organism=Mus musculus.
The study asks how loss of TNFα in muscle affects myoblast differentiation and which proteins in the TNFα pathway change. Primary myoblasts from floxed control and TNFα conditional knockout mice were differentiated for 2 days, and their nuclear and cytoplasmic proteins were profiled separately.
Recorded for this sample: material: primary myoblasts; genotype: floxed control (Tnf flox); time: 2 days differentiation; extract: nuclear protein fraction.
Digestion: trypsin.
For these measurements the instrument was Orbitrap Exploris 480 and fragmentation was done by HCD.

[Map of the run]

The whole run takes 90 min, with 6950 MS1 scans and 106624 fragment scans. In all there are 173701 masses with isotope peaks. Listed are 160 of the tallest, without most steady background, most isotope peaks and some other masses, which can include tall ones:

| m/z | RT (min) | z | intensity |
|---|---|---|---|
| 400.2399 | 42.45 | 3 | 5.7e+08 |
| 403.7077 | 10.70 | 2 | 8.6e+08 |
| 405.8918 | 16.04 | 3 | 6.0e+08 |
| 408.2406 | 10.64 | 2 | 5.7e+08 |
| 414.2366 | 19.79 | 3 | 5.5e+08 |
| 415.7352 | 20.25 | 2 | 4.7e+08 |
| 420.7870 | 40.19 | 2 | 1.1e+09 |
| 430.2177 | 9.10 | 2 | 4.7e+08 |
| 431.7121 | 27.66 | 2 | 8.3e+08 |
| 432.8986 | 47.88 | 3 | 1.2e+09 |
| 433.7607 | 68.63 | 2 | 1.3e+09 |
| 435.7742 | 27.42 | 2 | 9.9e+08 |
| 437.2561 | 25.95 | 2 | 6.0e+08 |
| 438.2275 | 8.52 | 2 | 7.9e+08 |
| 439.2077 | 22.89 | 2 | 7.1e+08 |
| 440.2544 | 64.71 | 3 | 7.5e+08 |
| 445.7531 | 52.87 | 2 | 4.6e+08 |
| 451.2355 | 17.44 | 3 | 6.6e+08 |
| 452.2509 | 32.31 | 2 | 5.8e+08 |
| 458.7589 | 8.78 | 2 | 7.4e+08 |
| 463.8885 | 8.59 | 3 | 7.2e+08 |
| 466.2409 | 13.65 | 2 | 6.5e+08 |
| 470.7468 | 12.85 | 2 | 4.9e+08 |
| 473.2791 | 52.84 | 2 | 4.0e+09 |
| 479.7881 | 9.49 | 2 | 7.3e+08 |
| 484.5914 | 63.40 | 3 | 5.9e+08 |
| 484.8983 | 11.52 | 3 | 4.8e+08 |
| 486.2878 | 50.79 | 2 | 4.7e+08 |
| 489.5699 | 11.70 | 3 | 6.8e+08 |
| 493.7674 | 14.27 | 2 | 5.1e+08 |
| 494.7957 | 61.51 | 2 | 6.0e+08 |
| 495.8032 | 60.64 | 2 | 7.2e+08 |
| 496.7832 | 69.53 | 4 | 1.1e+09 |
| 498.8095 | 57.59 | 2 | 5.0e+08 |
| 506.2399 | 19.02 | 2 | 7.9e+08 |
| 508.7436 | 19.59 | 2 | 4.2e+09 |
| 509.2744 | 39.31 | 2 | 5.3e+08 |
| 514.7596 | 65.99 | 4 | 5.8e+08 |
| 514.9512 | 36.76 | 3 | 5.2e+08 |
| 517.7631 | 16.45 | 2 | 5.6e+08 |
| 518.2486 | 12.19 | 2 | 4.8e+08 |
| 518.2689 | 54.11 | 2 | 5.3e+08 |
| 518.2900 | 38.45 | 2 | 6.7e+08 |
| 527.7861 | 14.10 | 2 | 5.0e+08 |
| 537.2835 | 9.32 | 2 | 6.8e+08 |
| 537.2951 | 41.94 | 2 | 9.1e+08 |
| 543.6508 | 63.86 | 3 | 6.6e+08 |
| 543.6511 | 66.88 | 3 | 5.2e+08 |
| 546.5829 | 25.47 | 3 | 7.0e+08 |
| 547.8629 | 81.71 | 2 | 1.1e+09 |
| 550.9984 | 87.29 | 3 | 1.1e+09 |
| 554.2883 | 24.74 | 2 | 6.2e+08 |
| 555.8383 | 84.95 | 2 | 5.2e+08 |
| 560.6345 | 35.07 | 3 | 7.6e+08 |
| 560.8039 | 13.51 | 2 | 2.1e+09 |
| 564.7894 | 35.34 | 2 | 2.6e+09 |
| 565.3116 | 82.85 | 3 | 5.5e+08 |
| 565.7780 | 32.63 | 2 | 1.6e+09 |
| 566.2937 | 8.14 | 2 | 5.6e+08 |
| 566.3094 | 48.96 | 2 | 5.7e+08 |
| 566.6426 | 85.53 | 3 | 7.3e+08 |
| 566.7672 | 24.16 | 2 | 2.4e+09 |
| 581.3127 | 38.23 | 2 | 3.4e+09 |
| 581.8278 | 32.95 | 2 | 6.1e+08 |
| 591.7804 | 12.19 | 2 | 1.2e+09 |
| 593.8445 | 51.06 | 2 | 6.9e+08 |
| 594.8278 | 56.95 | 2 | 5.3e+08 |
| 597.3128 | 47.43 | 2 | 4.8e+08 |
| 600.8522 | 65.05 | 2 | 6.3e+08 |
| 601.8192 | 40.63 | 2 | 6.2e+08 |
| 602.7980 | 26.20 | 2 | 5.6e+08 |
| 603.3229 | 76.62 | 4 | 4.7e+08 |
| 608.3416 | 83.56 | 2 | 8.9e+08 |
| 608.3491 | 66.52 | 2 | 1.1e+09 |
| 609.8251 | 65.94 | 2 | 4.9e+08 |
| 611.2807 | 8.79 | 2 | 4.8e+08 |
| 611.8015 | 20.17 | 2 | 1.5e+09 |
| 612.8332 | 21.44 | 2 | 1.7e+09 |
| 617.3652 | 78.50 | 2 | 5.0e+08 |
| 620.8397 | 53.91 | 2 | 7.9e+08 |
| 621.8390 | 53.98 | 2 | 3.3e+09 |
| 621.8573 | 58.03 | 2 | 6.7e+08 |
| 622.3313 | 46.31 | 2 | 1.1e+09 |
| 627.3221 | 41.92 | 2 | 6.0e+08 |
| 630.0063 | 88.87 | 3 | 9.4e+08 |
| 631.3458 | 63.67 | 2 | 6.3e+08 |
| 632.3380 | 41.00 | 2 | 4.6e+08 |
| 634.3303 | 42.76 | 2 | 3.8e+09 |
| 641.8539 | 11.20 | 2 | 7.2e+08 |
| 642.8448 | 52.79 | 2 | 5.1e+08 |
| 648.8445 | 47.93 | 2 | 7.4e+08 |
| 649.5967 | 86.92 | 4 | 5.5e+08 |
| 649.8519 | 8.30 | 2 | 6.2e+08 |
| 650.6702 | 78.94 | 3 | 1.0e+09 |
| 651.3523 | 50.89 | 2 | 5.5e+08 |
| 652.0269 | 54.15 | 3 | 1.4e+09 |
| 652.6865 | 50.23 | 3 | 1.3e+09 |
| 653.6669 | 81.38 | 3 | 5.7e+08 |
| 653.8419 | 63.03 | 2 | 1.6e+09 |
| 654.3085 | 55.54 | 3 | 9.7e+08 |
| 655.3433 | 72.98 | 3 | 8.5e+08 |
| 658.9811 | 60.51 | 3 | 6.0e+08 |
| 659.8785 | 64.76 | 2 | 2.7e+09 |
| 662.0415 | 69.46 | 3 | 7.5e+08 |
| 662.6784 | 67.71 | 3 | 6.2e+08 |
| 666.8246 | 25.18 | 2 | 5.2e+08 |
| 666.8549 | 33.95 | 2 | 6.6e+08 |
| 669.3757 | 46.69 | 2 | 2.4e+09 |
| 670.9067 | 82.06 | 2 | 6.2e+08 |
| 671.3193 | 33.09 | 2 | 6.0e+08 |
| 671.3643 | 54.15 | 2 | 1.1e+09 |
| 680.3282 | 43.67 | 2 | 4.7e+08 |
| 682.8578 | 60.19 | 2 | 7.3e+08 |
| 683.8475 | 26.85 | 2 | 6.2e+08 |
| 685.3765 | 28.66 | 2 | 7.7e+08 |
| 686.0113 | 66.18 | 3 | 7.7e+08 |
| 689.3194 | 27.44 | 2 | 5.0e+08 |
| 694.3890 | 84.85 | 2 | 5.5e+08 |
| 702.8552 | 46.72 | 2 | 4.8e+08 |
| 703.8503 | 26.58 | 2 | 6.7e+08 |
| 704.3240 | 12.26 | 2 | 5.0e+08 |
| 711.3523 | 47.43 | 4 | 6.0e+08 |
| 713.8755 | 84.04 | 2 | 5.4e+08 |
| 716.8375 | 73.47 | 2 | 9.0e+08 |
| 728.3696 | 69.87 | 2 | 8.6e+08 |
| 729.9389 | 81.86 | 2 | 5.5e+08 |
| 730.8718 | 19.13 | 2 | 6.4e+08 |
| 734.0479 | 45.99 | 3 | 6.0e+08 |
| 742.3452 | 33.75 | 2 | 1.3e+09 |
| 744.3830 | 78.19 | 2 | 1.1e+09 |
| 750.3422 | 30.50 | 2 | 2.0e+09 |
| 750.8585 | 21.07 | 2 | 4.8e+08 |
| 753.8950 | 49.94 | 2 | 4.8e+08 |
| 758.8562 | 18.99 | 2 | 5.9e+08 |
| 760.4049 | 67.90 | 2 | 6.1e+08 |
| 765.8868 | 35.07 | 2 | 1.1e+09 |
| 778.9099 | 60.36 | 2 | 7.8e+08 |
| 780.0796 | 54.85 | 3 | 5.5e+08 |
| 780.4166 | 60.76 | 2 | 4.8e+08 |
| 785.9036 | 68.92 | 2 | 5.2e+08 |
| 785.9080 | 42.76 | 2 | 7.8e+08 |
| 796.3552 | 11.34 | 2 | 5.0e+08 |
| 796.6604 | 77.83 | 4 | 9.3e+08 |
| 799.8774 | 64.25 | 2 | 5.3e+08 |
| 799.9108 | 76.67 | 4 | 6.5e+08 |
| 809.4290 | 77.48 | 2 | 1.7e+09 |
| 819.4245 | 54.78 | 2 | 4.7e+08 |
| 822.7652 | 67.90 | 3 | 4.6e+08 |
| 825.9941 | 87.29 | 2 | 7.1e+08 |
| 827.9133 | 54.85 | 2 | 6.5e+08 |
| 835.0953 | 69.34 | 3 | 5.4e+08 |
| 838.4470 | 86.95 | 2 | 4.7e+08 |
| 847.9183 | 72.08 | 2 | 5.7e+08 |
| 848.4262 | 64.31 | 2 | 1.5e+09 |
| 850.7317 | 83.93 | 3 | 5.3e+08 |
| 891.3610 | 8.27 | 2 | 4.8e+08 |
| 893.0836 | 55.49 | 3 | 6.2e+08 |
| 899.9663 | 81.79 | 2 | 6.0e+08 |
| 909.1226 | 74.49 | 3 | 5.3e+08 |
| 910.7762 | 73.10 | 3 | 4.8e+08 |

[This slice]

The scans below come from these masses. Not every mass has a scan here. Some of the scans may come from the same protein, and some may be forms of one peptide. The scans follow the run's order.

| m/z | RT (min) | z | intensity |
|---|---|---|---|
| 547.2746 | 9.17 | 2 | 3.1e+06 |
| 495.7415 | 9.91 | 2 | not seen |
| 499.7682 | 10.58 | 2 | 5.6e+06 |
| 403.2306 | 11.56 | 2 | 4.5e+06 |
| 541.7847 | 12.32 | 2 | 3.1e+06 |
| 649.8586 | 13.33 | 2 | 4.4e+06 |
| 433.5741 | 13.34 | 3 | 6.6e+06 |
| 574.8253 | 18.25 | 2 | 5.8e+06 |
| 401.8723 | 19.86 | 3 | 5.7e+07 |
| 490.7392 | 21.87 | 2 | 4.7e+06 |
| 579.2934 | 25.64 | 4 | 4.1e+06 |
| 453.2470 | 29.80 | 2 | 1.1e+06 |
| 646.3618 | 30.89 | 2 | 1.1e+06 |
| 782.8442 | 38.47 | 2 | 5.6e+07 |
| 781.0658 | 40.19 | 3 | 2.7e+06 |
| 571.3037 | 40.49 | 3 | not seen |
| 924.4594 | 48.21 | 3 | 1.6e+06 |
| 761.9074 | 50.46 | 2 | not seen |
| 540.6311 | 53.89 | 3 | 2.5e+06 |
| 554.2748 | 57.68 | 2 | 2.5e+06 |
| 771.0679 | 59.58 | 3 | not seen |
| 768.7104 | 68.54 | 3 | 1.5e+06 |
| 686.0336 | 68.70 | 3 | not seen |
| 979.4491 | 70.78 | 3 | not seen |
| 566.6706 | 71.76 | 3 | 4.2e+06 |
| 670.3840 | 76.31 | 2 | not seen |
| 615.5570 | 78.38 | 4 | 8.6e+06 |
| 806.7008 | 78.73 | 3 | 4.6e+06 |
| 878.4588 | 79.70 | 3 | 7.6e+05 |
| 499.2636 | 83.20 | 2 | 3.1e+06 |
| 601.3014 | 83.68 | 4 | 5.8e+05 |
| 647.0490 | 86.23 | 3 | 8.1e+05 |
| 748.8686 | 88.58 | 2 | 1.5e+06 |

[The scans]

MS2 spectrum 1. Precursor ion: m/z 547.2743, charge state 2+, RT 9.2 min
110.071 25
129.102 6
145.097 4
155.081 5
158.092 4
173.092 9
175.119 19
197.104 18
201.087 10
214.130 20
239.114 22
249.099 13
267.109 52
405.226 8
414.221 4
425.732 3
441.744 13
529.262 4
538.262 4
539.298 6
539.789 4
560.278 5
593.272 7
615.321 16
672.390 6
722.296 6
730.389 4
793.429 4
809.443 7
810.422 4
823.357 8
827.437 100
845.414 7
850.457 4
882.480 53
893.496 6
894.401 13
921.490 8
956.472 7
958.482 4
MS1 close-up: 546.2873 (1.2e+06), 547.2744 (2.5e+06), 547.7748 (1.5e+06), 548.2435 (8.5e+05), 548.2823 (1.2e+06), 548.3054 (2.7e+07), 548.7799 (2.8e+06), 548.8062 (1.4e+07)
Identified fragments:
* 175.119 = y1
* 560.278 = y6
* 730.389 = y8
* 827.437 = y9
* 414.221 = y9++
* 956.472 = y10
* 267.109 = b2
* 158.092 = y1-NH3
* 810.422 = y9-NH3
* 249.099 = b2-H2O
* 239.114 = a2
* 538.262 = prec-H2O++
* 155.081 = internal PG
* 173.092 = internal AE-CO
* 201.087 = internal AE
* 110.071 = immonium H
Best hit: HEPGLGGAAER
Est. probability: 99%
Source protein: Telomeric repeat-binding factor 2 (Terf2, O35144)

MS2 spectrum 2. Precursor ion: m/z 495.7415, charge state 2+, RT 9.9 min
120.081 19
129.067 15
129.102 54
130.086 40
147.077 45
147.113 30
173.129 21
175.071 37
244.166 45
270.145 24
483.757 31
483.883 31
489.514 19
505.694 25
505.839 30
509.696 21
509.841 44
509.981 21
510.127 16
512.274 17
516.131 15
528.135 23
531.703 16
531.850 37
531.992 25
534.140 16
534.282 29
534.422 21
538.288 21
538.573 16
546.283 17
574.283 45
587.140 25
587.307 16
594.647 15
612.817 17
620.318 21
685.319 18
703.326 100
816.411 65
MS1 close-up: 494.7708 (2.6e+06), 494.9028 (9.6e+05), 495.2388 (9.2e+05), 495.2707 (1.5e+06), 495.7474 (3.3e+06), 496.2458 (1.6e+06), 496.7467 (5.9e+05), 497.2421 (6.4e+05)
Identified fragments:
* 147.113 = y1
* 244.166 = y2
* 574.283 = y5
* 703.326 = y6
* 816.411 = y7
* 175.071 = b2
* 129.102 = y1-H2O
* 130.086 = y1-NH3
* 685.319 = y6-H2O
* 270.145 = b3-H2O
* 147.077 = a2
Best hit: SSLENDTPK
Est. probability: 99%
Source protein: Raftlin (Rftn1, Q6A0D4)

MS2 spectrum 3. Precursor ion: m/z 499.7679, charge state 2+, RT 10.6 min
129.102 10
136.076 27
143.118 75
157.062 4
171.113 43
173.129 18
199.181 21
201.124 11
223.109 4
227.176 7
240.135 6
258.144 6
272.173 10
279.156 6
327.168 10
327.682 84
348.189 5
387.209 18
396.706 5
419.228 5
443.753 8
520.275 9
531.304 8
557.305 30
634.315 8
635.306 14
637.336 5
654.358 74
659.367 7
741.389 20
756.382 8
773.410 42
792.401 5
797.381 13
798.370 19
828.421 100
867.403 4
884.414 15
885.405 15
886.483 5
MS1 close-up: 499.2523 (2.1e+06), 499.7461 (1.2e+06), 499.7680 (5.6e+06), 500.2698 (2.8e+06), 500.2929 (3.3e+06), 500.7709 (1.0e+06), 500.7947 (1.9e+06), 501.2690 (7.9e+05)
Identified fragments:
* 272.173 = y2
* 557.305 = y5
* 279.156 = y5++
* 654.358 = y6
* 327.682 = y6++
* 741.389 = y7
* 828.421 = y8
* 171.113 = b2
* 258.144 = b3
* 637.336 = y6-NH3
* 240.135 = b3-H2O
* 327.168 = b4-H2O
* 143.118 = a2
Best hit: AVSSPPTSPR
Est. probability: 99%
Source protein: Signal recognition particle subunit SRP72 (Srp72, F8VQC1)

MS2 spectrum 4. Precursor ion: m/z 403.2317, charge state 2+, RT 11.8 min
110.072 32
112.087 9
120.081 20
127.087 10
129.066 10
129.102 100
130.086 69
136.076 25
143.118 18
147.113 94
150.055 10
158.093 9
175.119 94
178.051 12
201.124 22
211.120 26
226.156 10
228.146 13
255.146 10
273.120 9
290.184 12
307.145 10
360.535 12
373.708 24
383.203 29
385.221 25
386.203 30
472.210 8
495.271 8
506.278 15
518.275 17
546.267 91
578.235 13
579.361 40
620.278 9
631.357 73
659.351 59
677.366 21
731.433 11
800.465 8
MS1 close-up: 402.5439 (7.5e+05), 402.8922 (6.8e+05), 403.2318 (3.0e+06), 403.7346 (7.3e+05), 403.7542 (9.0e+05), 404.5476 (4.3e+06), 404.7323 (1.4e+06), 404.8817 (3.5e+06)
Identified fragments:
* 147.113 = y1
* 228.146 = b2
* 546.267 = b6
* 659.351 = b7
* 129.102 = y1-H2O
* 130.086 = y1-NH3
* 211.120 = b2-NH3
* 112.087 = immonium R-NH3
Best hit: ARSGSSLK
Est. probability: 30%

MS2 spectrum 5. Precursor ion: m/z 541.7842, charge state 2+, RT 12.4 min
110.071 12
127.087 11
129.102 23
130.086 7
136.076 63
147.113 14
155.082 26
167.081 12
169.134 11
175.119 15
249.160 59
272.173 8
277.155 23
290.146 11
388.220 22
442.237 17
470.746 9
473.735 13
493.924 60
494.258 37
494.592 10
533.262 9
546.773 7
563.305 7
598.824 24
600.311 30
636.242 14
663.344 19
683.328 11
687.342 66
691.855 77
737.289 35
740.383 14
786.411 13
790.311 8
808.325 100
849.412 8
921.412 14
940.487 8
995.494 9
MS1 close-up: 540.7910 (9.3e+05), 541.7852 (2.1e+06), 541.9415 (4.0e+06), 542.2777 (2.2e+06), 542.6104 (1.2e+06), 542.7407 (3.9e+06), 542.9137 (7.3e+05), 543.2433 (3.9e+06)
Identified fragments:
* 175.119 = y1
* 600.311 = y6
* 687.342 = y7
* 786.411 = y8
* 442.237 = y9++
* 940.487 = y10
* 470.746 = y10++
Best hit: AAGPVSGPAEAR
Est. probability: 99%
Source protein: Paired mesoderm homeobox protein 2 (Prrx2, Q06348)

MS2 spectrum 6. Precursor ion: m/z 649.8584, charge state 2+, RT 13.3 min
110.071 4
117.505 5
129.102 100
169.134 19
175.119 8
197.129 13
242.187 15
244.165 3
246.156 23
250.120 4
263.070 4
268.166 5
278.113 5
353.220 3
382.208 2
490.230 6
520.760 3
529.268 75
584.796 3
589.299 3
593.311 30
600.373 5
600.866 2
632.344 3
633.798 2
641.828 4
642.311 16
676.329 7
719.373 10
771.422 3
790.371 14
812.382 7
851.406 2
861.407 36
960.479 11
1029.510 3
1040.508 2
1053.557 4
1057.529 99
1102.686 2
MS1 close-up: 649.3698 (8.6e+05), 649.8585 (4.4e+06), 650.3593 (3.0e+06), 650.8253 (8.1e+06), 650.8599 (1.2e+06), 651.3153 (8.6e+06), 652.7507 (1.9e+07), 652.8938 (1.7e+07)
Identified fragments:
* 175.119 = y1
* 246.156 = y2
* 490.230 = y4
* 589.299 = y5
* 676.329 = y6
* 790.371 = y7
* 861.407 = y8
* 960.479 = y9
* 1057.529 = y10
* 529.268 = y10++
* 593.311 = y11++
* 242.187 = b2
* 1053.557 = b10
* 1040.508 = y10-NH3
* 520.760 = y10-NH3++
* 584.796 = y11-NH3++
* 169.134 = internal PV-CO
* 197.129 = internal PV
* 268.166 = internal PVA
* 382.208 = internal PVAN
Best hit: LKPVANSVEDAR
Est. probability: 99%
Source protein: Raftlin (Rftn1, Q6A0D4)

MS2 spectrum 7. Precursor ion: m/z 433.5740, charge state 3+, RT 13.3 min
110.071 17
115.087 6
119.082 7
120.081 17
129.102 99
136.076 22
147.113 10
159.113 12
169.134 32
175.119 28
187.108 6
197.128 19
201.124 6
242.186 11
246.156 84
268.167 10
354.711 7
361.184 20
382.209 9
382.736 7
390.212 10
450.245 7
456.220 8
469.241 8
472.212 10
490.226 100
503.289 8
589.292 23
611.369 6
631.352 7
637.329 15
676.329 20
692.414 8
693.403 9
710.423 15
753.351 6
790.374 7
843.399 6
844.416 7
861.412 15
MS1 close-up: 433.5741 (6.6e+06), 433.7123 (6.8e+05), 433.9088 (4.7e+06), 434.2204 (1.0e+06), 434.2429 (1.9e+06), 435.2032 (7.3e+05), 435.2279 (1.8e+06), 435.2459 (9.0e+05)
The same neutral mass as scan 6, in a different charge state and at about the same time. Recurring here: scan 6's b2, y1, y2, y4, y5, y6, y7 and y8.
Identified fragments:
* 175.119 = y1
* 246.156 = y2
* 361.184 = y3
* 490.226 = y4
* 589.292 = y5
* 676.329 = y6
* 790.374 = y7
* 861.412 = y8
* 242.186 = b2
* 710.423 = b7
* 472.212 = y4-H2O
* 843.399 = y8-H2O
* 692.414 = b7-H2O
* 693.403 = b7-NH3
* 159.113 = internal SV-CO
* 169.134 = internal PV-CO
* 187.108 = internal SV
* 197.128 = internal PV
* 268.167 = internal PVA
* 382.209 = internal PVAN
* 469.241 = internal PVANS
Best hit: LKPVANSVEDAR
Est. probability: 98%
Source protein: Raftlin (Rftn1, Q6A0D4)

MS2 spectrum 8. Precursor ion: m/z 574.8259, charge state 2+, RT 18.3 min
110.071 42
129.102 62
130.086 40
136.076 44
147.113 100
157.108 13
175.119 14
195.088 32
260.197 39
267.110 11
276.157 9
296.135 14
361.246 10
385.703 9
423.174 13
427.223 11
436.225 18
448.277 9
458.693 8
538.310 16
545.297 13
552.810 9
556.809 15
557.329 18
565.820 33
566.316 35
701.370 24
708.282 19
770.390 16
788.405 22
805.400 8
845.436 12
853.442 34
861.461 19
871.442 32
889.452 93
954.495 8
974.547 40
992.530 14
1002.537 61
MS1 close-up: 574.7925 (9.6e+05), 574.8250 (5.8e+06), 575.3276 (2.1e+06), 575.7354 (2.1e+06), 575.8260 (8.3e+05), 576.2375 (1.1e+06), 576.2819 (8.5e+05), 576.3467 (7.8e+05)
Identified fragments:
* 147.113 = y1
* 260.197 = y2
* 361.246 = y3
* 448.277 = y4
* 538.310 = b5
* 701.370 = b6
* 788.405 = b7
* 889.452 = b8
* 1002.537 = b9
* 129.102 = y1-H2O
* 130.086 = y1-NH3
* 770.390 = b7-H2O
* 385.703 = b7-H2O++
* 871.442 = b8-H2O
* 436.225 = b8-H2O++
* 861.461 = a8
* 974.547 = a9
* 565.820 = prec-H2O++
* 566.316 = prec-NH3++
* 136.076 = immonium Y
Best hit: RPGNIYSTLK
Est. probability: 99%
Source protein: Raftlin (Rftn1, Q6A0D4)

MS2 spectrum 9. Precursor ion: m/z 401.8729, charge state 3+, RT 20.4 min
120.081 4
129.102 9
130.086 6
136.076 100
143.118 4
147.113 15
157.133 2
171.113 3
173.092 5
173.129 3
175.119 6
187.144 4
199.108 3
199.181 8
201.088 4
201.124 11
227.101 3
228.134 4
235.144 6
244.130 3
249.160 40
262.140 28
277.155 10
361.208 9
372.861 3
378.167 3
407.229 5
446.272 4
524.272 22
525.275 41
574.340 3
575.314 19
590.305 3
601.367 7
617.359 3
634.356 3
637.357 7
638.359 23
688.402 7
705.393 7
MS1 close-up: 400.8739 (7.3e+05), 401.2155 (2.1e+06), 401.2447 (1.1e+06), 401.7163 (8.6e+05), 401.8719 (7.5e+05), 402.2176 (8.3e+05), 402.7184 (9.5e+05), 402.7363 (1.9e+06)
Identified fragments:
* 147.113 = y1
* 372.861 = y10+++
* 129.102 = y1-H2O
* 130.086 = y1-NH3
* 136.076 = immonium Y
Best hit: SPGSLSLHDYK
Est. probability: 50%
Not ruled out: AAQEREEELK with an M+1 precursor (10%)
More than one peptide fits the precursor and some of the fragments.
Source protein: Transcription factor JunB (Junb, P09450), if the peptide is right

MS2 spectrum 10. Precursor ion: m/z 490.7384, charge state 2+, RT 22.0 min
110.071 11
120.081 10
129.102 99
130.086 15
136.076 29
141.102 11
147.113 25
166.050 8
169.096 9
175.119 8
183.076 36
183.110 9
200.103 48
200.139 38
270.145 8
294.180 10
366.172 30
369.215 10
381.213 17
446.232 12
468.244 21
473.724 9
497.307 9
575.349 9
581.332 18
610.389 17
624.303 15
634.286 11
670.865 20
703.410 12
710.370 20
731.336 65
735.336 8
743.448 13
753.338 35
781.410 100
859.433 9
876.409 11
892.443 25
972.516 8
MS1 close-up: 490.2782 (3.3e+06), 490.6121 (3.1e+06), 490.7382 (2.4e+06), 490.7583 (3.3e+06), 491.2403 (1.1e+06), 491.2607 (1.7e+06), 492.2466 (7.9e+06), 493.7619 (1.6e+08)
Identified fragments:
* 147.113 = y1
* 381.213 = y3
* 624.303 = y5
* 753.338 = y6
* 129.102 = y1-H2O
* 130.086 = y1-NH3
* 735.336 = y6-H2O
* 200.139 = a2
* 120.081 = immonium F
Best hit: NLEDQFSK
Est. probability: 98%
Source protein: Raftlin (Rftn1, Q6A0D4)
Likely co-fragmented peptide: KPATVLKPGDWEK (3+, m/z 490.28): b5 497.307, b6 610.389, y5 634.286, y6 731.336, y7 859.433, y8 972.516

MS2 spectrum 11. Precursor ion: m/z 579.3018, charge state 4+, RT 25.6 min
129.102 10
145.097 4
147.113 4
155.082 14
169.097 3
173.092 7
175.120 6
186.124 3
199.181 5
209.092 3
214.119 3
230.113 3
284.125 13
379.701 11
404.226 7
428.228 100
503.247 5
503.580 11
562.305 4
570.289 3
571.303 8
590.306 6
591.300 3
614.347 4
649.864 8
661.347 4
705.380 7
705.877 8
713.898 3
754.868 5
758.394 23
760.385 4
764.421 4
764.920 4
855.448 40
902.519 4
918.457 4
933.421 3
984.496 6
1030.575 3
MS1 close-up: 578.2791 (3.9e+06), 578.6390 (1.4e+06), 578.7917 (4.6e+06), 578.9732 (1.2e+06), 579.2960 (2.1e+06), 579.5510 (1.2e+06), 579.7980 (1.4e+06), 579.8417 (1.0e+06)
Identified fragments:
* 147.113 = y1
* 614.347 = y11++
* 649.864 = y12++
* 713.898 = y13++
* 764.421 = y14++
* 214.119 = b2
* 129.102 = y1-H2O
* 705.380 = y13-NH3++
* 284.125 = b3-NH3
* 186.124 = a2
* 705.877 = y13-NH3++ 13C
* 764.920 = y14++ 13C
Best hit: VNSAANTETQAASAFHTQKPLK
Est. probability: 90%
Source protein: Retinoblastoma-associated protein (Rb1, P13405)
Likely co-fragmented peptide: ATEPPAWTGAR (2+, m/z 578.79): b2 173.092, y1 175.120, y4 404.226, y5 590.306, y6 661.347, y7 758.394, y8 855.448, y9 984.496

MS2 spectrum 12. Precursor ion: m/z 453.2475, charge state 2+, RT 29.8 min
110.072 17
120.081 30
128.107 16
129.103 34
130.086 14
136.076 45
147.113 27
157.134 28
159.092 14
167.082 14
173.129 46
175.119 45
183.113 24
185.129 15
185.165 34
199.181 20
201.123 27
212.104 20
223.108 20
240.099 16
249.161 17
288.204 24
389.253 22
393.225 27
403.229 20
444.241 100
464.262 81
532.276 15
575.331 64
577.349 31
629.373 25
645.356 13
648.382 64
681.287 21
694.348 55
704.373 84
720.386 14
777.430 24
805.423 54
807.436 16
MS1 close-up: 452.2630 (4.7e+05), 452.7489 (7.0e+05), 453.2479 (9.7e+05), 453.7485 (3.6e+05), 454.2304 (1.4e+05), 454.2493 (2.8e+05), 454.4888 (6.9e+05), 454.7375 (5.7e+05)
Identified fragments:
* 175.119 = y1
* 393.225 = y3
* 464.262 = y4
* 577.349 = y5
* 648.382 = y6
* 777.430 = y7
* 240.099 = b2-H2O
* 444.241 = prec-H2O++
* 120.081 = immonium F
Best hit: QEALAFAR
Est. probability: 99%
Source protein: Inactive glycosyltransferase 25 family member 3 (Cercam, A3KGW5)

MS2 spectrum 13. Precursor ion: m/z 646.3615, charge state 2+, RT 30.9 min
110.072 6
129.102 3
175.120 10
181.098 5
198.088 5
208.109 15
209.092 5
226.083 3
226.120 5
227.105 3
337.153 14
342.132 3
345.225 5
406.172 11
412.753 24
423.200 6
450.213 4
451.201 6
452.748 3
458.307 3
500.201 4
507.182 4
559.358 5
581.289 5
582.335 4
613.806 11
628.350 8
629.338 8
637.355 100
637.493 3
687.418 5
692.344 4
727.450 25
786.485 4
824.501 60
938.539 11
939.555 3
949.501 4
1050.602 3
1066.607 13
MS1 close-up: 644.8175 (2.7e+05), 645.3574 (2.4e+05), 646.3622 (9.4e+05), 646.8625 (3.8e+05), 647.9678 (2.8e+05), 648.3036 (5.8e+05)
Identified fragments:
* 175.120 = y1
* 345.225 = y3
* 458.307 = y4
* 559.358 = y5
* 727.450 = y7
* 824.501 = y8
* 412.753 = y8++
* 938.539 = y9
* 1066.607 = y10
* 582.335 = y11++
* 226.120 = b2
* 208.109 = b2-H2O
* 209.092 = b2-NH3
* 337.153 = b3-NH3
* 450.213 = b4-H2O
* 451.201 = b4-NH3
* 637.355 = prec-H2O++
Best hit: QPQNPPATIGIR
Est. probability: 99%
Source protein: Telomeric repeat-binding factor 2 (Terf2, O35144)

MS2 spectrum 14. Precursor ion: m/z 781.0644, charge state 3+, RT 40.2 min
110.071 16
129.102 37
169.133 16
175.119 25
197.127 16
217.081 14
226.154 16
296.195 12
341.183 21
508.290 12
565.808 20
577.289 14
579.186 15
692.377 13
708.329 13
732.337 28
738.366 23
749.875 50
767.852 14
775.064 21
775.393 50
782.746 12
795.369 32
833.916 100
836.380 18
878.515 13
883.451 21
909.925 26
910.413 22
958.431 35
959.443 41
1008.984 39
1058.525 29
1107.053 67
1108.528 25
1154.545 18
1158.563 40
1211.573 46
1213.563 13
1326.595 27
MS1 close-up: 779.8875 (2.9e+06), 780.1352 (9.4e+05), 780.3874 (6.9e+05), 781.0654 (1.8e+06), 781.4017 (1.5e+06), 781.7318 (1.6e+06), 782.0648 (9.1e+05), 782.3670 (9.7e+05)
Identified fragments:
* 175.119 = y1
* 577.289 = y5
* 708.329 = y6
* 795.369 = y7
* 958.431 = y8
* 1154.545 = y10
* 1211.573 = y11
* 1326.595 = y12
* 732.337 = y13++
* 767.852 = y14++
* 836.380 = y15++
* 909.925 = y16++
* 959.443 = y17++
* 1008.984 = y18++
* 1058.525 = y19++
* 1107.053 = y20++
* 738.366 = y20+++
* 226.154 = b2
* 878.515 = b8
* 508.290 = b9++
* 565.808 = b10++
* 692.377 = b13++
* 775.064 = prec-H2O+++
* 775.393 = prec-NH3+++
* 169.133 = internal PV-CO
* 197.127 = internal PV
* 217.081 = internal TD
* 296.195 = internal PVV
* 110.071 = immonium H
Best hit: KPVVVFHAHDGPVYSMVSTDR
Est. probability: 99%
Source protein: THO complex subunit 6 homolog (Thoc6, Q5U4D9)

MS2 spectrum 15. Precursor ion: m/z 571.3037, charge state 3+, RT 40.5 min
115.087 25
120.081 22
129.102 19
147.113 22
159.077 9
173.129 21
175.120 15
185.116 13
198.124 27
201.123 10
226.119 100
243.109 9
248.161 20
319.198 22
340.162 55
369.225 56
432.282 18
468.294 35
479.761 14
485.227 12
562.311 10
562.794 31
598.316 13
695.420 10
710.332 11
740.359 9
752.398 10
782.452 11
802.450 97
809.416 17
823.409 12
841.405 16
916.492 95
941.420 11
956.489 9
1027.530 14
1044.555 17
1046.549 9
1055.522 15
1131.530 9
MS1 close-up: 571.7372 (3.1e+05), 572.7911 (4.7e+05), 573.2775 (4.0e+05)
Identified fragments:
* 175.120 = y1
* 369.225 = y3
* 185.116 = y3++
* 468.294 = y4
* 695.420 = y6
* 782.452 = y7
* 598.316 = b7
* 1131.530 = b13
* 841.405 = b10-H2O
Best hit: PGSAATISSSASNIVPPR
Est. probability: 90%
Source protein: Signal recognition particle subunit SRP72 (Srp72, F8VQC1)

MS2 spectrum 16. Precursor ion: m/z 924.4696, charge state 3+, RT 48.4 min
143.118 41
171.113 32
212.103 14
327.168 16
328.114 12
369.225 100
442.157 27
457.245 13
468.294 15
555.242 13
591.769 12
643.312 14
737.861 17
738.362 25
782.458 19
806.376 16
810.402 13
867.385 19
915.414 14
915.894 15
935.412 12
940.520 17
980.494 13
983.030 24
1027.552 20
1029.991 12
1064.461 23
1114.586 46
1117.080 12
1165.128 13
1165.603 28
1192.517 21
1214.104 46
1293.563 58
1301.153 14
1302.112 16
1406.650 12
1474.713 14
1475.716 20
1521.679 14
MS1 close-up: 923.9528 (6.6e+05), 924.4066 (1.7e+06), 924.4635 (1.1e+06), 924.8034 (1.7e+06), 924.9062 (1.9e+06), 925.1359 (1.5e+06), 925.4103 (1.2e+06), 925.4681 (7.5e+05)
Compared with scan 15, this peptide measures about 1059.50 Da heavier. Shared peaks include scan 15's y3, y4 and y7.
Identified fragments:
* 369.225 = y3
* 468.294 = y4
* 782.458 = y7
* 940.520 = y9
* 1027.552 = y10
* 1114.586 = y11
* 983.030 = y20++
* 1214.104 = y24++
* 1301.153 = y26++
* 171.113 = b2
* 1165.128 = y24-H3PO4++
* 327.168 = b4-H2O
* 1029.991 = b22-H2O++
* 143.118 = a2
Best hit: AVSSPPTS(+79.97)PRPGSAATISSSASNIVPPR
Est. probability: 80%
Source protein: Signal recognition particle subunit SRP72 (Srp72, F8VQC1), if the peptide is right

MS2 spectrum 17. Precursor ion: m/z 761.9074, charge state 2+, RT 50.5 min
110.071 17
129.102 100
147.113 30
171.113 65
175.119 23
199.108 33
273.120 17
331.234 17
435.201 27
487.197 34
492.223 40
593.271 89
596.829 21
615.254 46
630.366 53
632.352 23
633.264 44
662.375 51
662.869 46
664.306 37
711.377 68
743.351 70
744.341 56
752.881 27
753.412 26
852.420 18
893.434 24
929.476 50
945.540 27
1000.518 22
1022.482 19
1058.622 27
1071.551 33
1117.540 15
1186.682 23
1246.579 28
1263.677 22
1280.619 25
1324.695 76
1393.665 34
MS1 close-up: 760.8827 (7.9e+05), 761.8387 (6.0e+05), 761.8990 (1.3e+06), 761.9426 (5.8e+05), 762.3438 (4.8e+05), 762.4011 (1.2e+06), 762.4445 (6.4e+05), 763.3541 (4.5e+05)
Identified fragments:
* 147.113 = y1
* 630.366 = y5
* 929.476 = y8
* 1000.518 = y9
* 1071.551 = y10
* 1324.695 = y13
* 711.377 = y14++
* 199.108 = b2
* 893.434 = b10
* 129.102 = y1-H2O
* 171.113 = a2
Best hit: TPPGVAAPSDPLLC(+57.02)K
Est. probability: 90%
Source protein: RNA-binding motif, single-stranded-interacting protein 2 (Rbms2, Q8VC70)

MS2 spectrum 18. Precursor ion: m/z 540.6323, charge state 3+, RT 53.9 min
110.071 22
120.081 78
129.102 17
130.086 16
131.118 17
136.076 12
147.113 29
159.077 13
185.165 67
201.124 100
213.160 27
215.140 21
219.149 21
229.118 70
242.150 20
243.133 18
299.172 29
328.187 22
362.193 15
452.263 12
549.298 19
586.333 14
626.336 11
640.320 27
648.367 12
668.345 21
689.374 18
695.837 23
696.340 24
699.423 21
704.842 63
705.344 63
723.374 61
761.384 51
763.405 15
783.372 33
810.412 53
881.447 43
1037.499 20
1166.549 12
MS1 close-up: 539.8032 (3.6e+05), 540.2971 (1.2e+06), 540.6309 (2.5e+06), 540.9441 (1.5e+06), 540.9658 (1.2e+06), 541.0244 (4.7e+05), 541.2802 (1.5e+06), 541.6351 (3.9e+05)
Identified fragments:
* 147.113 = y1
* 452.263 = y4
* 723.374 = y7
* 362.193 = y7++
* 810.412 = y8
* 881.447 = y9
* 229.118 = b2
* 328.187 = b3
* 129.102 = y1-H2O
* 130.086 = y1-NH3
* 201.124 = a2
* 299.172 = internal LAN
* 110.071 = immonium H
Best hit: DLVLANLASPSSPAHK
Est. probability: 99%
Source protein: Telomeric repeat-binding factor 2 (Terf2, O35144)

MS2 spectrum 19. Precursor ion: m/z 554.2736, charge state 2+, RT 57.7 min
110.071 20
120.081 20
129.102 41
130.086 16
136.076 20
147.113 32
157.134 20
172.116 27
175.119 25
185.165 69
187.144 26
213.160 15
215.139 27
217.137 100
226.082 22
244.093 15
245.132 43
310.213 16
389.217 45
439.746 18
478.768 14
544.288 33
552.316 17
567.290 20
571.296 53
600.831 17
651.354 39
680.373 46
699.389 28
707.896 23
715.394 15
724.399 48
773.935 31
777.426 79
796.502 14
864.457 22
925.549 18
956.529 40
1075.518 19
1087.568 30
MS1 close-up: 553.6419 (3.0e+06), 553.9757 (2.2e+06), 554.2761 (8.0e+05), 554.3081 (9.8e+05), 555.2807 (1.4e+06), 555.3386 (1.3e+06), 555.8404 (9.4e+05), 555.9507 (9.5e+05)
Identified fragments:
* 175.119 = y1
* 552.316 = y4
* 680.373 = y6
* 777.426 = y7
* 389.217 = y7++
* 864.457 = y8
* 244.093 = b2
* 226.082 = b2-H2O
* 136.076 = immonium Y
Best hit: ENSPGATYIR
Est. probability: 99%
Source protein: Signal recognition particle subunit SRP72 (Srp72, F8VQC1)

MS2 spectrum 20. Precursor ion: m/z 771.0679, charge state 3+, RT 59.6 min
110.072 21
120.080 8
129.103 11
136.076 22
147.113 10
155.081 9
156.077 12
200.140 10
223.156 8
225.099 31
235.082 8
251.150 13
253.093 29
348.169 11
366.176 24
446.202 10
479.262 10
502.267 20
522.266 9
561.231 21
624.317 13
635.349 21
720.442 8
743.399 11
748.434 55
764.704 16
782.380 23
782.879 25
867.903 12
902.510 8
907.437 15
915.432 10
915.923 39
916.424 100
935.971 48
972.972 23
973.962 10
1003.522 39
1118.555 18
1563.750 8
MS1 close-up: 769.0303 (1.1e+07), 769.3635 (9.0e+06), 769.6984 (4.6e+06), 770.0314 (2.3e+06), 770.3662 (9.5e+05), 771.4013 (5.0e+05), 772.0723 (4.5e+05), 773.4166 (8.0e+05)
Identified fragments:
* 147.113 = y1
* 743.399 = y7
* 1003.522 = y9
* 502.267 = y9++
* 1118.555 = y10
* 1563.750 = y14
* 782.380 = y14++
* 251.150 = b2
* 522.266 = b5
* 635.349 = b6
* 748.434 = b7
* 902.510 = b9
* 129.103 = y1-H2O
* 916.424 = b17-H2O++
* 223.156 = a2
* 720.442 = a7
* 155.081 = internal PG
* 446.202 = internal PGYQ
* 561.231 = internal PGYQD
* 110.072 = immonium H
* 136.076 = immonium Y
* 782.879 = y14++ 13C
Best hit: HLGVDLLPGYQDPYSGHTLTK
Est. probability: 90%
Source protein: Inactive glycosyltransferase 25 family member 3 (Cercam, A3KGW5)

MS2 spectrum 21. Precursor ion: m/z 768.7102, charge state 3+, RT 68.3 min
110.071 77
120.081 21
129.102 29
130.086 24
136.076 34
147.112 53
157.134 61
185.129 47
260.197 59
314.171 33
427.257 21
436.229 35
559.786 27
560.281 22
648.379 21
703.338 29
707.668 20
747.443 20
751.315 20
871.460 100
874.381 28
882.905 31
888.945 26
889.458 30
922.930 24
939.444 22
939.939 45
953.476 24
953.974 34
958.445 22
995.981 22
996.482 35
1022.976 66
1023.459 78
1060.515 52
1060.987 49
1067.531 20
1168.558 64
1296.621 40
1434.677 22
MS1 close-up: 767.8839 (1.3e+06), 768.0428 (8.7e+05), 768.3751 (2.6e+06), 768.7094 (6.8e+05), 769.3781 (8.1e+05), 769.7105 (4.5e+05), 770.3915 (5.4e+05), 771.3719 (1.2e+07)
Identified fragments:
* 147.112 = y1
* 260.197 = y2
* 871.460 = y8
* 436.229 = y8++
* 882.905 = y15++
* 939.444 = y16++
* 995.981 = y17++
* 1060.515 = y18++
* 185.129 = b2
* 314.171 = b3
* 427.257 = b4
* 1168.558 = b10
* 1296.621 = b11
* 922.930 = b16++
* 958.445 = b17++
* 1022.976 = b18++
* 129.102 = y1-H2O
* 130.086 = y1-NH3
* 559.786 = y10-H2O++
* 560.281 = y10-NH3++
* 874.381 = y15-NH3++
* 157.134 = a2
* 110.071 = immonium H
* 120.081 = immonium F
* 939.939 = y16++ 13C
* 996.482 = y17++ 13C
Best hit: AIELLQEFSDQHPENAAEIK, carrying a sodium ion in place of a proton (+21.982 Da) at an undetermined site
Est. probability: 90%
Source protein: Signal recognition particle subunit SRP72 (Srp72, F8VQC1)

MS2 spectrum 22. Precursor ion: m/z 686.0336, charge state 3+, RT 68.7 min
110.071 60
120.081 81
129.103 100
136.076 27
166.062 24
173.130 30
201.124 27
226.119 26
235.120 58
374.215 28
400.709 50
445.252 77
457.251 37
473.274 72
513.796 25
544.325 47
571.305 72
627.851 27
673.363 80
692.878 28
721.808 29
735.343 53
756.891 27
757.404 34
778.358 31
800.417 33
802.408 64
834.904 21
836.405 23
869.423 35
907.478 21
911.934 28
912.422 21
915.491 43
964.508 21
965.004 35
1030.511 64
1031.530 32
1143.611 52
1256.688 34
Identified fragments:
* 374.215 = y4
* 445.252 = y5
* 544.325 = y6
* 673.363 = y7
* 802.408 = y8
* 915.491 = y9
* 1030.511 = y10
* 1143.611 = y11
* 1256.688 = y12
* 907.478 = y17++
* 964.508 = y18++
* 800.417 = b7
* 400.709 = b7++
* 457.251 = b8++
* 513.796 = b9++
* 571.305 = b10++
* 627.851 = b11++
* 756.891 = b13++
* 226.119 = b2-NH3
* 110.071 = immonium H
* 120.081 = immonium F
* 965.004 = y18++ 13C
Best hit: KNFSVSHLLDLEEVAAAGR
Est. probability: 99%
Source protein: Paired mesoderm homeobox protein 2 (Prrx2, Q06348)

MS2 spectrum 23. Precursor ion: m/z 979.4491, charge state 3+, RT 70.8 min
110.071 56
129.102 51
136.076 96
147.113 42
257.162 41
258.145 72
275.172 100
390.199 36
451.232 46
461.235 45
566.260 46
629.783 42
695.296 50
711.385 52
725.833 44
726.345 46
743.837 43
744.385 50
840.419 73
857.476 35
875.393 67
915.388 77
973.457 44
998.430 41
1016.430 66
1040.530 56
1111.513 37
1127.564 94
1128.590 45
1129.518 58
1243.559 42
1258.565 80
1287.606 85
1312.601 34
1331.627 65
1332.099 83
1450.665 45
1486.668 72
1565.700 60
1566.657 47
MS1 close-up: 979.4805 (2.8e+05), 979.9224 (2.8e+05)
Identified fragments:
* 147.113 = y1
* 275.172 = y2
* 390.199 = y3
* 461.235 = y4
* 711.385 = y6
* 840.419 = y7
* 1040.530 = y9
* 1127.564 = y10
* 1287.606 = y11
* 1450.665 = y12
* 725.833 = y12++
* 1565.700 = y13
* 1243.559 = y21++
* 451.232 = b4
* 566.260 = b5
* 695.296 = b6
* 915.388 = b8
* 1016.430 = b9
* 1129.518 = b10
* 1258.565 = b11
* 629.783 = b11++
* 1486.668 = b13
* 743.837 = b13++
* 129.102 = y1-H2O
* 257.162 = y2-H2O
* 258.145 = y2-NH3
* 998.430 = b9-H2O
* 1111.513 = b10-H2O
* 973.457 = prec-H2O+++
* 110.071 = immonium H
* 136.076 = immonium Y
Best hit: AELHDEGYTLELDYC(+57.02)SSLEHLADQK
Est. probability: 99%
Source protein: Raftlin (Rftn1, Q6A0D4)

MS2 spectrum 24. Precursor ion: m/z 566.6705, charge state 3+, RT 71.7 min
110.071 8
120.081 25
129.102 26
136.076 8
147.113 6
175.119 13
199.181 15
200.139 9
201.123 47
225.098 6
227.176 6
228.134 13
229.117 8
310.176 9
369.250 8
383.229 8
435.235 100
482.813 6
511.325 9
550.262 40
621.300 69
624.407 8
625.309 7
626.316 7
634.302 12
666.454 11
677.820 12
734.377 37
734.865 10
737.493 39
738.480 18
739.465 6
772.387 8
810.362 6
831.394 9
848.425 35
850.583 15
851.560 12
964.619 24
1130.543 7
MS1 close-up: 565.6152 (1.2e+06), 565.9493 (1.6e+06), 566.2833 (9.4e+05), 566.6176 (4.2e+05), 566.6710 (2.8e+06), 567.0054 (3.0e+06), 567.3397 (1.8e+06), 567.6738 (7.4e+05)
Identified fragments:
* 175.119 = y1
* 435.235 = y3
* 550.262 = y4
* 621.300 = y5
* 734.377 = y6
* 848.425 = y7
* 227.176 = b2
* 666.454 = b6
* 737.493 = b7
* 369.250 = b7++
* 850.583 = b8
* 964.619 = b9
* 482.813 = b9++
* 831.394 = y7-NH3
* 199.181 = a2
* 200.139 = internal LN-CO
* 228.134 = internal LN
* 383.229 = internal PTLA
* 136.076 = immonium Y
Best hit: LLKPTLALNLADPYR
Est. probability: 99%
Source protein: Transcription factor JunB (Junb, P09450)

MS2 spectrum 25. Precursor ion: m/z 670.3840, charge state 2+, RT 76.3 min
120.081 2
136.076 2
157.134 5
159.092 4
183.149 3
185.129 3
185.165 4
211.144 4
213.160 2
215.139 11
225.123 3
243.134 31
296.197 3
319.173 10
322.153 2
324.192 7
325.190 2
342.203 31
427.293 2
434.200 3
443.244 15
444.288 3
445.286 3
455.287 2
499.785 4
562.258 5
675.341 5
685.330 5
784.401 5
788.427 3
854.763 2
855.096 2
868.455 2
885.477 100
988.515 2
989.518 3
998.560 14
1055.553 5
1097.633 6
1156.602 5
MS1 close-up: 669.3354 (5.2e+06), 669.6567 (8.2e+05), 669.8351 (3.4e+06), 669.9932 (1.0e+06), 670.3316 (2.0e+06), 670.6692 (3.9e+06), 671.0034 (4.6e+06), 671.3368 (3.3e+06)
Identified fragments:
* 319.173 = y3
* 434.200 = y4
* 562.258 = y5
* 675.341 = y6
* 788.427 = y7
* 885.477 = y8
* 443.244 = y8++
* 998.560 = y9
* 499.785 = y9++
* 1097.633 = y10
* 243.134 = b2
* 342.203 = b3
* 455.287 = b4
* 868.455 = y8-NH3
* 225.123 = b2-H2O
* 324.192 = b3-H2O
* 215.139 = a2
* 427.293 = a4
* 183.149 = internal IP-CO
* 185.165 = internal LV-CO
* 211.144 = internal IP
* 213.160 = internal LV
Best hit: ELVIPLIQN(+0.98)GSR
Est. probability: 99%
Source protein: G-patch domain and KOW motifs-containing protein (Gpkow, Q56A08)

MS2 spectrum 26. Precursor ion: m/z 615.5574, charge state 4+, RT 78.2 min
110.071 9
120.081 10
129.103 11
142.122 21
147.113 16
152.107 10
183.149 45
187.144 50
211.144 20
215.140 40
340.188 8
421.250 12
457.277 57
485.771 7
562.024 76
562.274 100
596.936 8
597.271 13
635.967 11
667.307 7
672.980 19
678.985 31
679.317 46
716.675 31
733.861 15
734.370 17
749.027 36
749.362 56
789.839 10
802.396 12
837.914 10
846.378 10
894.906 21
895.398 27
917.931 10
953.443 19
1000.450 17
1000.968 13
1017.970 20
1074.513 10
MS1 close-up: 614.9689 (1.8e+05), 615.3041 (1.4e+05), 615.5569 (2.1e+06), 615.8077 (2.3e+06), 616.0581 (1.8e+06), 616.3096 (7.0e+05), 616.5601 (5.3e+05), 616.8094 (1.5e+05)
Identified fragments:
* 147.113 = y1
* 457.277 = y4
* 421.250 = y7++
* 485.771 = y8++
* 733.861 = y12++
* 802.396 = y13++
* 837.914 = y14++
* 917.931 = y15++
* 953.443 = y16++
* 635.967 = y16+++
* 1017.970 = y17++
* 678.985 = y17+++
* 1074.513 = y18++
* 716.675 = y18+++
* 749.027 = y19+++
* 562.024 = y19++++
* 215.140 = b2
* 129.103 = y1-H2O
* 187.144 = a2
* 183.149 = internal PL-CO
* 211.144 = internal PL
* 340.188 = internal PLE
* 110.071 = immonium H
* 120.081 = immonium F
* 562.274 = y19++++ 13C
* 679.317 = y17+++ 13C
* 749.362 = y19+++ 13C
Best hit: LTPLEAC(+57.02)AHSFFDELRDPNVK
Est. probability: 99%
Source protein: Glycogen synthase kinase-3 beta (Gsk3b, Q9WV60)

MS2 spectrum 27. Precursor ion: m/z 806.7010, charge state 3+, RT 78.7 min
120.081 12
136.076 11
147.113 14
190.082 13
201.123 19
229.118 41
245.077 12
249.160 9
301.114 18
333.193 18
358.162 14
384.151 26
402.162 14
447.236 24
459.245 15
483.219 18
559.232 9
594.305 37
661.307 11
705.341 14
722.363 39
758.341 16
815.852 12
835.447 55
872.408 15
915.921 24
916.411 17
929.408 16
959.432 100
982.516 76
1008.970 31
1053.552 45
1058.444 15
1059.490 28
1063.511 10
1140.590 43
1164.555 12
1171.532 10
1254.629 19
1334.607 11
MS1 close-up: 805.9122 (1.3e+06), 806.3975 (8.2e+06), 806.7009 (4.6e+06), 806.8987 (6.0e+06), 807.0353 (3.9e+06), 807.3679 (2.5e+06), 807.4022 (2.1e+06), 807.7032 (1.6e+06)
Identified fragments:
* 459.245 = y3
* 661.307 = y5
* 929.408 = y7
* 1058.444 = y8
* 1171.532 = y9
* 758.341 = y12++
* 815.852 = y13++
* 872.408 = y14++
* 915.921 = y15++
* 959.432 = y16++
* 1008.970 = y17++
* 1059.490 = y18++
* 301.114 = b3
* 402.162 = b4
* 384.151 = b4-H2O
* 483.219 = b5-H2O
* 201.123 = internal TV
* 229.118 = internal LD
* 120.081 = immonium F
Best hit: N(+0.98)GQTVSSLDASWLEHMSDHFR
Est. probability: 98%
Source protein: Raftlin (Rftn1, Q6A0D4)

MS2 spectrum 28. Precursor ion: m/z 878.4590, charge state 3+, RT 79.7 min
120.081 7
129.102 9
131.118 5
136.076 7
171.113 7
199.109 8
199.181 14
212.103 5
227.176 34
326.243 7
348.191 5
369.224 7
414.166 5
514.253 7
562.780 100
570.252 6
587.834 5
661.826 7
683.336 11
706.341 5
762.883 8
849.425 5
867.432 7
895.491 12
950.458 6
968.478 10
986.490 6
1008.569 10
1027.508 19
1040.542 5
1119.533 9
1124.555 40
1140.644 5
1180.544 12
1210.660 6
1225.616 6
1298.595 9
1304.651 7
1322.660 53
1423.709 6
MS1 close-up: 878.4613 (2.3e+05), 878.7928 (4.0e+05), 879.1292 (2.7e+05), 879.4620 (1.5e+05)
Identified fragments:
* 1027.508 = y8
* 514.253 = y8++
* 1124.555 = y9
* 562.780 = y9++
* 1225.616 = y10
* 1322.660 = y11
* 661.826 = y11++
* 1423.709 = y12
* 762.883 = y13++
* 227.176 = b2
* 326.243 = b3
* 895.491 = b9
* 1008.569 = b10
* 1210.660 = b12
* 1304.651 = y11-H2O
* 199.181 = a2
* 171.113 = internal TP-CO
* 199.109 = internal TP
* 212.103 = internal PN
* 414.166 = internal PNSN(+0.98)
* 570.252 = internal PNSN(+0.98)GV
* 120.081 = immonium F
* 136.076 = immonium Y
Best hit: LIVPNSN(+0.98)GVITTTPTPPGQYFYPR
Est. probability: 75%
Not ruled out: LIVPN(+0.98)SNGVITTTPTPPGQYFYPR (10%)
Localization is not certain.
Source protein: Transcription factor JunB (Junb, P09450)

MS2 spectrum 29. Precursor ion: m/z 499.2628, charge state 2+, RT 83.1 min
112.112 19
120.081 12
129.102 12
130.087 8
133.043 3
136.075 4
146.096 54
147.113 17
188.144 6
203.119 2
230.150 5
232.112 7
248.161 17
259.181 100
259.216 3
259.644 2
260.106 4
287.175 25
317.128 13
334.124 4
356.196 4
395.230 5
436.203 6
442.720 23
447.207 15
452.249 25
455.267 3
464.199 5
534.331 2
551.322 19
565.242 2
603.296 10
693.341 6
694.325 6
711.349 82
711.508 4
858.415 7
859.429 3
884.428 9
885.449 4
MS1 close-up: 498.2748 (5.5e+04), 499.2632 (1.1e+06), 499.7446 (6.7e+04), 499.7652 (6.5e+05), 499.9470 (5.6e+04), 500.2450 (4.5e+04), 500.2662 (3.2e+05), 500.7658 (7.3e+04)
Identified fragments:
* 147.113 = y1
* 551.322 = y4
* 711.349 = y5
* 287.175 = b3
* 447.207 = b4
* 129.102 = y1-H2O
* 130.087 = y1-NH3
* 694.325 = y5-NH3
* 259.181 = a3
* 230.150 = internal TK
* 133.043 = immonium C(cam)
* 136.075 = immonium Y
Best hit: GTKC(+57.02)QLYK
Est. probability: 80%
Source protein: Probasin (Pbsn, O08976), if the peptide is right

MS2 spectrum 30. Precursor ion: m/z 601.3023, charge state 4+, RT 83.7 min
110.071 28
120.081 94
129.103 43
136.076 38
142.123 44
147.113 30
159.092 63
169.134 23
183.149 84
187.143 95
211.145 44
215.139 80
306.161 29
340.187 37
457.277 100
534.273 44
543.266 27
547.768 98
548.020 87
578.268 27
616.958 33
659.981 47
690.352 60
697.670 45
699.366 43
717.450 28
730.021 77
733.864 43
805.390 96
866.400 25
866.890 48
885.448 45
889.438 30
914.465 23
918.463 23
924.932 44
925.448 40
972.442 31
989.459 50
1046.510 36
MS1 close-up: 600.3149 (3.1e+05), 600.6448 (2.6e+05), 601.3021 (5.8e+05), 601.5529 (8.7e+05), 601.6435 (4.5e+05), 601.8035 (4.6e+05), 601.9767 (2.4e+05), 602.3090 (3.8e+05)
Against scan 26, this peptide measures about 57.02 Da lighter. The peaks in common include that scan's b2, y1, y4 and y12++. Shifted by that mass, divided by the ion's charge: scan 26's y16++ to 924.932, y16+++ to 616.958, y17++ to 989.459, y17+++ to 659.981, y18+++ to 697.670.
Identified fragments:
* 147.113 = y1
* 457.277 = y4
* 690.352 = y11++
* 733.864 = y12++
* 924.932 = y16++
* 616.958 = y16+++
* 989.459 = y17++
* 659.981 = y17+++
* 697.670 = y18+++
* 730.021 = y19+++
* 547.768 = y19++++
* 215.139 = b2
* 129.103 = y1-H2O
* 534.273 = y9-H2O++
* 187.143 = a2
* 183.149 = internal PL-CO
* 211.145 = internal PL
* 340.187 = internal PLE
* 110.071 = immonium H
* 120.081 = immonium F
* 548.020 = y19++++ 13C
Best hit: LTPLEACAHSFFDELRDPNVK
Est. probability: 90%
Source protein: Glycogen synthase kinase-3 beta (Gsk3b, Q9WV60)

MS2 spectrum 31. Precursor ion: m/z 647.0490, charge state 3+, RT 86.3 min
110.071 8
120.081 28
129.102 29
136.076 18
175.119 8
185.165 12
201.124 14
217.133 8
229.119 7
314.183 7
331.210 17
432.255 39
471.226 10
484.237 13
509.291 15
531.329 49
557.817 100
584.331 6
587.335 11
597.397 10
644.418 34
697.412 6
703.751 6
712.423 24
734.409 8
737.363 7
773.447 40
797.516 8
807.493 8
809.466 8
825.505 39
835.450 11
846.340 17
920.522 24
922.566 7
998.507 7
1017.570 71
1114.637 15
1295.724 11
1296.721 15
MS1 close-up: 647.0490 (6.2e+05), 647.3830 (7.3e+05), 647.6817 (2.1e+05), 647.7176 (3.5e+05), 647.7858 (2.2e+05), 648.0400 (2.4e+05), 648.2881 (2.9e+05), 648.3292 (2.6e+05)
Identified fragments:
* 175.119 = y1
* 331.210 = y3
* 432.255 = y4
* 531.329 = y5
* 644.418 = y6
* 773.447 = y7
* 920.522 = y8
* 1017.570 = y9
* 509.291 = y9++
* 1114.637 = y10
* 557.817 = y10++
* 597.397 = b5
* 712.423 = b6
* 825.505 = b7
* 922.566 = b8
* 1295.724 = b11
* 314.183 = y3-NH3
* 807.493 = b7-H2O
* 797.516 = a7
* 201.124 = internal VT
* 229.119 = internal ID
* 471.226 = internal PPFE
* 120.081 = immonium F
* 1296.721 = b11 13C
Best hit: LKELIDLPPFEIVTGVR
Est. probability: 98%
Source protein: C->U-editing enzyme APOBEC-2 (Apobec2, Q9WV35)

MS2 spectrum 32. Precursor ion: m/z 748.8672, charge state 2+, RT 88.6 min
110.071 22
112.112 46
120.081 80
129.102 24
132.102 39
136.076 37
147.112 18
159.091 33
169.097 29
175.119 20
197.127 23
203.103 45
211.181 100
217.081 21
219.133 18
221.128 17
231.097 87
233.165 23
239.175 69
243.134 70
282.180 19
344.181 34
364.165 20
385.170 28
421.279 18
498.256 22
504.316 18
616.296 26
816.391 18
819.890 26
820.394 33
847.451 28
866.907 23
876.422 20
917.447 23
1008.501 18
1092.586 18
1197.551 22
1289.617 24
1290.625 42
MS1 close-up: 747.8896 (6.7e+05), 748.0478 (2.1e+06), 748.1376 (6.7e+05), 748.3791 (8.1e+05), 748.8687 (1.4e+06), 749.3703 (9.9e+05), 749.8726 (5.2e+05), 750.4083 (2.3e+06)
Identified fragments:
* 132.102 = y1
* 217.081 = b2
* 385.170 = b4
* 498.256 = b5
* 243.134 = y2-H2O
* 282.180 = internal PAL
* 120.081 = immonium F
Best hit: DTPALFNFTTQEL
Est. probability: 80%
Source protein: Glycogen synthase kinase-3 beta (Gsk3b, Q9WV60), if the peptide is right

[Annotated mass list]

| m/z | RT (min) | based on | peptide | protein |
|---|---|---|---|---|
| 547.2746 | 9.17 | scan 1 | HEPGLGGAAER | Terf2 |
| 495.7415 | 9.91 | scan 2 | SSLENDTPK | Rftn1 |
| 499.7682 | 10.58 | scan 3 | AVSSPPTSPR | Srp72 |
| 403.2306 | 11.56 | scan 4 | ARSGSSLK (only a guess) | - |
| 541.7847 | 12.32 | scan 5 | AAGPVSGPAEAR | Prrx2 |
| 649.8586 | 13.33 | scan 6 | LKPVANSVEDAR | Rftn1 |
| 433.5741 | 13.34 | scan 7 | LKPVANSVEDAR | Rftn1 |
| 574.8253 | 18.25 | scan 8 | RPGNIYSTLK | Rftn1 |
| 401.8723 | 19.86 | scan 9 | SPGSLSLHDYK (uncertain) | Junb, if the peptide is right |
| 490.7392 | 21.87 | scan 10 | NLEDQFSK | Rftn1 |
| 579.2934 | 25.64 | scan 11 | VNSAANTETQAASAFHTQKPLK | Rb1 |
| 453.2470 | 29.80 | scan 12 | QEALAFAR | Cercam |
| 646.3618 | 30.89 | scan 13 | QPQNPPATIGIR | Terf2 |
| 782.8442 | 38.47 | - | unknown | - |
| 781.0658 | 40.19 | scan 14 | KPVVVFHAHDGPVYSMVSTDR | Thoc6 |
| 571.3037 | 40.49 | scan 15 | PGSAATISSSASNIVPPR | Srp72 |
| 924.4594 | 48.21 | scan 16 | AVSSPPTS(+79.97)PRPGSAATISSSASNIVPPR (uncertain) | Srp72, if the peptide is right |
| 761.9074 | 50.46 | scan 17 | TPPGVAAPSDPLLC(+57.02)K | Rbms2 |
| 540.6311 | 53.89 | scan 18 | DLVLANLASPSSPAHK | Terf2 |
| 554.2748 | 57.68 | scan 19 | ENSPGATYIR | Srp72 |
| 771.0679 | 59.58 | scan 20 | HLGVDLLPGYQDPYSGHTLTK | Cercam |
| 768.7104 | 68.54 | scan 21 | AIELLQEFSDQHPENAAEIK plus a sodium ion in place of a proton (+21.982 Da), site not determined | Srp72 |
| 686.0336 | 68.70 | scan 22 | KNFSVSHLLDLEEVAAAGR | Prrx2 |
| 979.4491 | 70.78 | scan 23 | AELHDEGYTLELDYC(+57.02)SSLEHLADQK | Rftn1 |
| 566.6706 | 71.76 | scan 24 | LLKPTLALNLADPYR | Junb |
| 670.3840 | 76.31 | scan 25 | ELVIPLIQN(+0.98)GSR | Gpkow |
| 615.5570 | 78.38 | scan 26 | LTPLEAC(+57.02)AHSFFDELRDPNVK | Gsk3b |
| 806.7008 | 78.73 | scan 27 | N(+0.98)GQTVSSLDASWLEHMSDHFR | Rftn1 |
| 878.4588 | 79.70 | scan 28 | LIVPNSN(+0.98)GVITTTPTPPGQYFYPR (site uncertain) | Junb |
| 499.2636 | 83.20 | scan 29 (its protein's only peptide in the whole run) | GTKC(+57.02)QLYK (uncertain) | Pbsn, if the peptide is right (rests on one peptide) |
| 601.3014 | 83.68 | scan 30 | LTPLEACAHSFFDELRDPNVK | Gsk3b |
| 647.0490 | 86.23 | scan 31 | LKELIDLPPFEIVTGVR | Apobec2 |
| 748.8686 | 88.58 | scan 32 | DTPALFNFTTQEL (uncertain) | Gsk3b, if the peptide is right |

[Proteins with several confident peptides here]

- Scans 1, 13 and 18: 3 peptides of Telomeric repeat-binding factor 2 (Terf2, O35144). These scans cover residues 76-86, 319-330 and 356-371 of its 541 residues.
- Scans 2, 6, 7, 8, 10, 23 and 27: 6 peptides of Raftlin (Rftn1, Q6A0D4). These scans cover residues 15-24, 115-139, 177-188, 198-206, 309-329 and 482-489 of its 554 residues.
- Scans 3, 15, 19 and 21: 4 peptides of Signal recognition particle subunit SRP72 (Srp72, F8VQC1). These scans cover residues 357-376, 522-531 and 618-645 of its 671 residues. Scan 16 may belong here too.
- Scans 5 and 22: 2 peptides of Paired mesoderm homeobox protein 2 (Prrx2, Q06348). These scans cover residues 31-49 and 51-62 of its 247 residues.
- Scans 12 and 20: 2 peptides of Inactive glycosyltransferase 25 family member 3 (Cercam, A3KGW5). These scans cover residues 124-131 and 363-383 of its 592 residues.
- Scans 24 and 28: 2 peptides of Transcription factor JunB (Junb, P09450). These scans cover residues 34-48 and 90-113 of its 344 residues. Scan 9 may belong here too.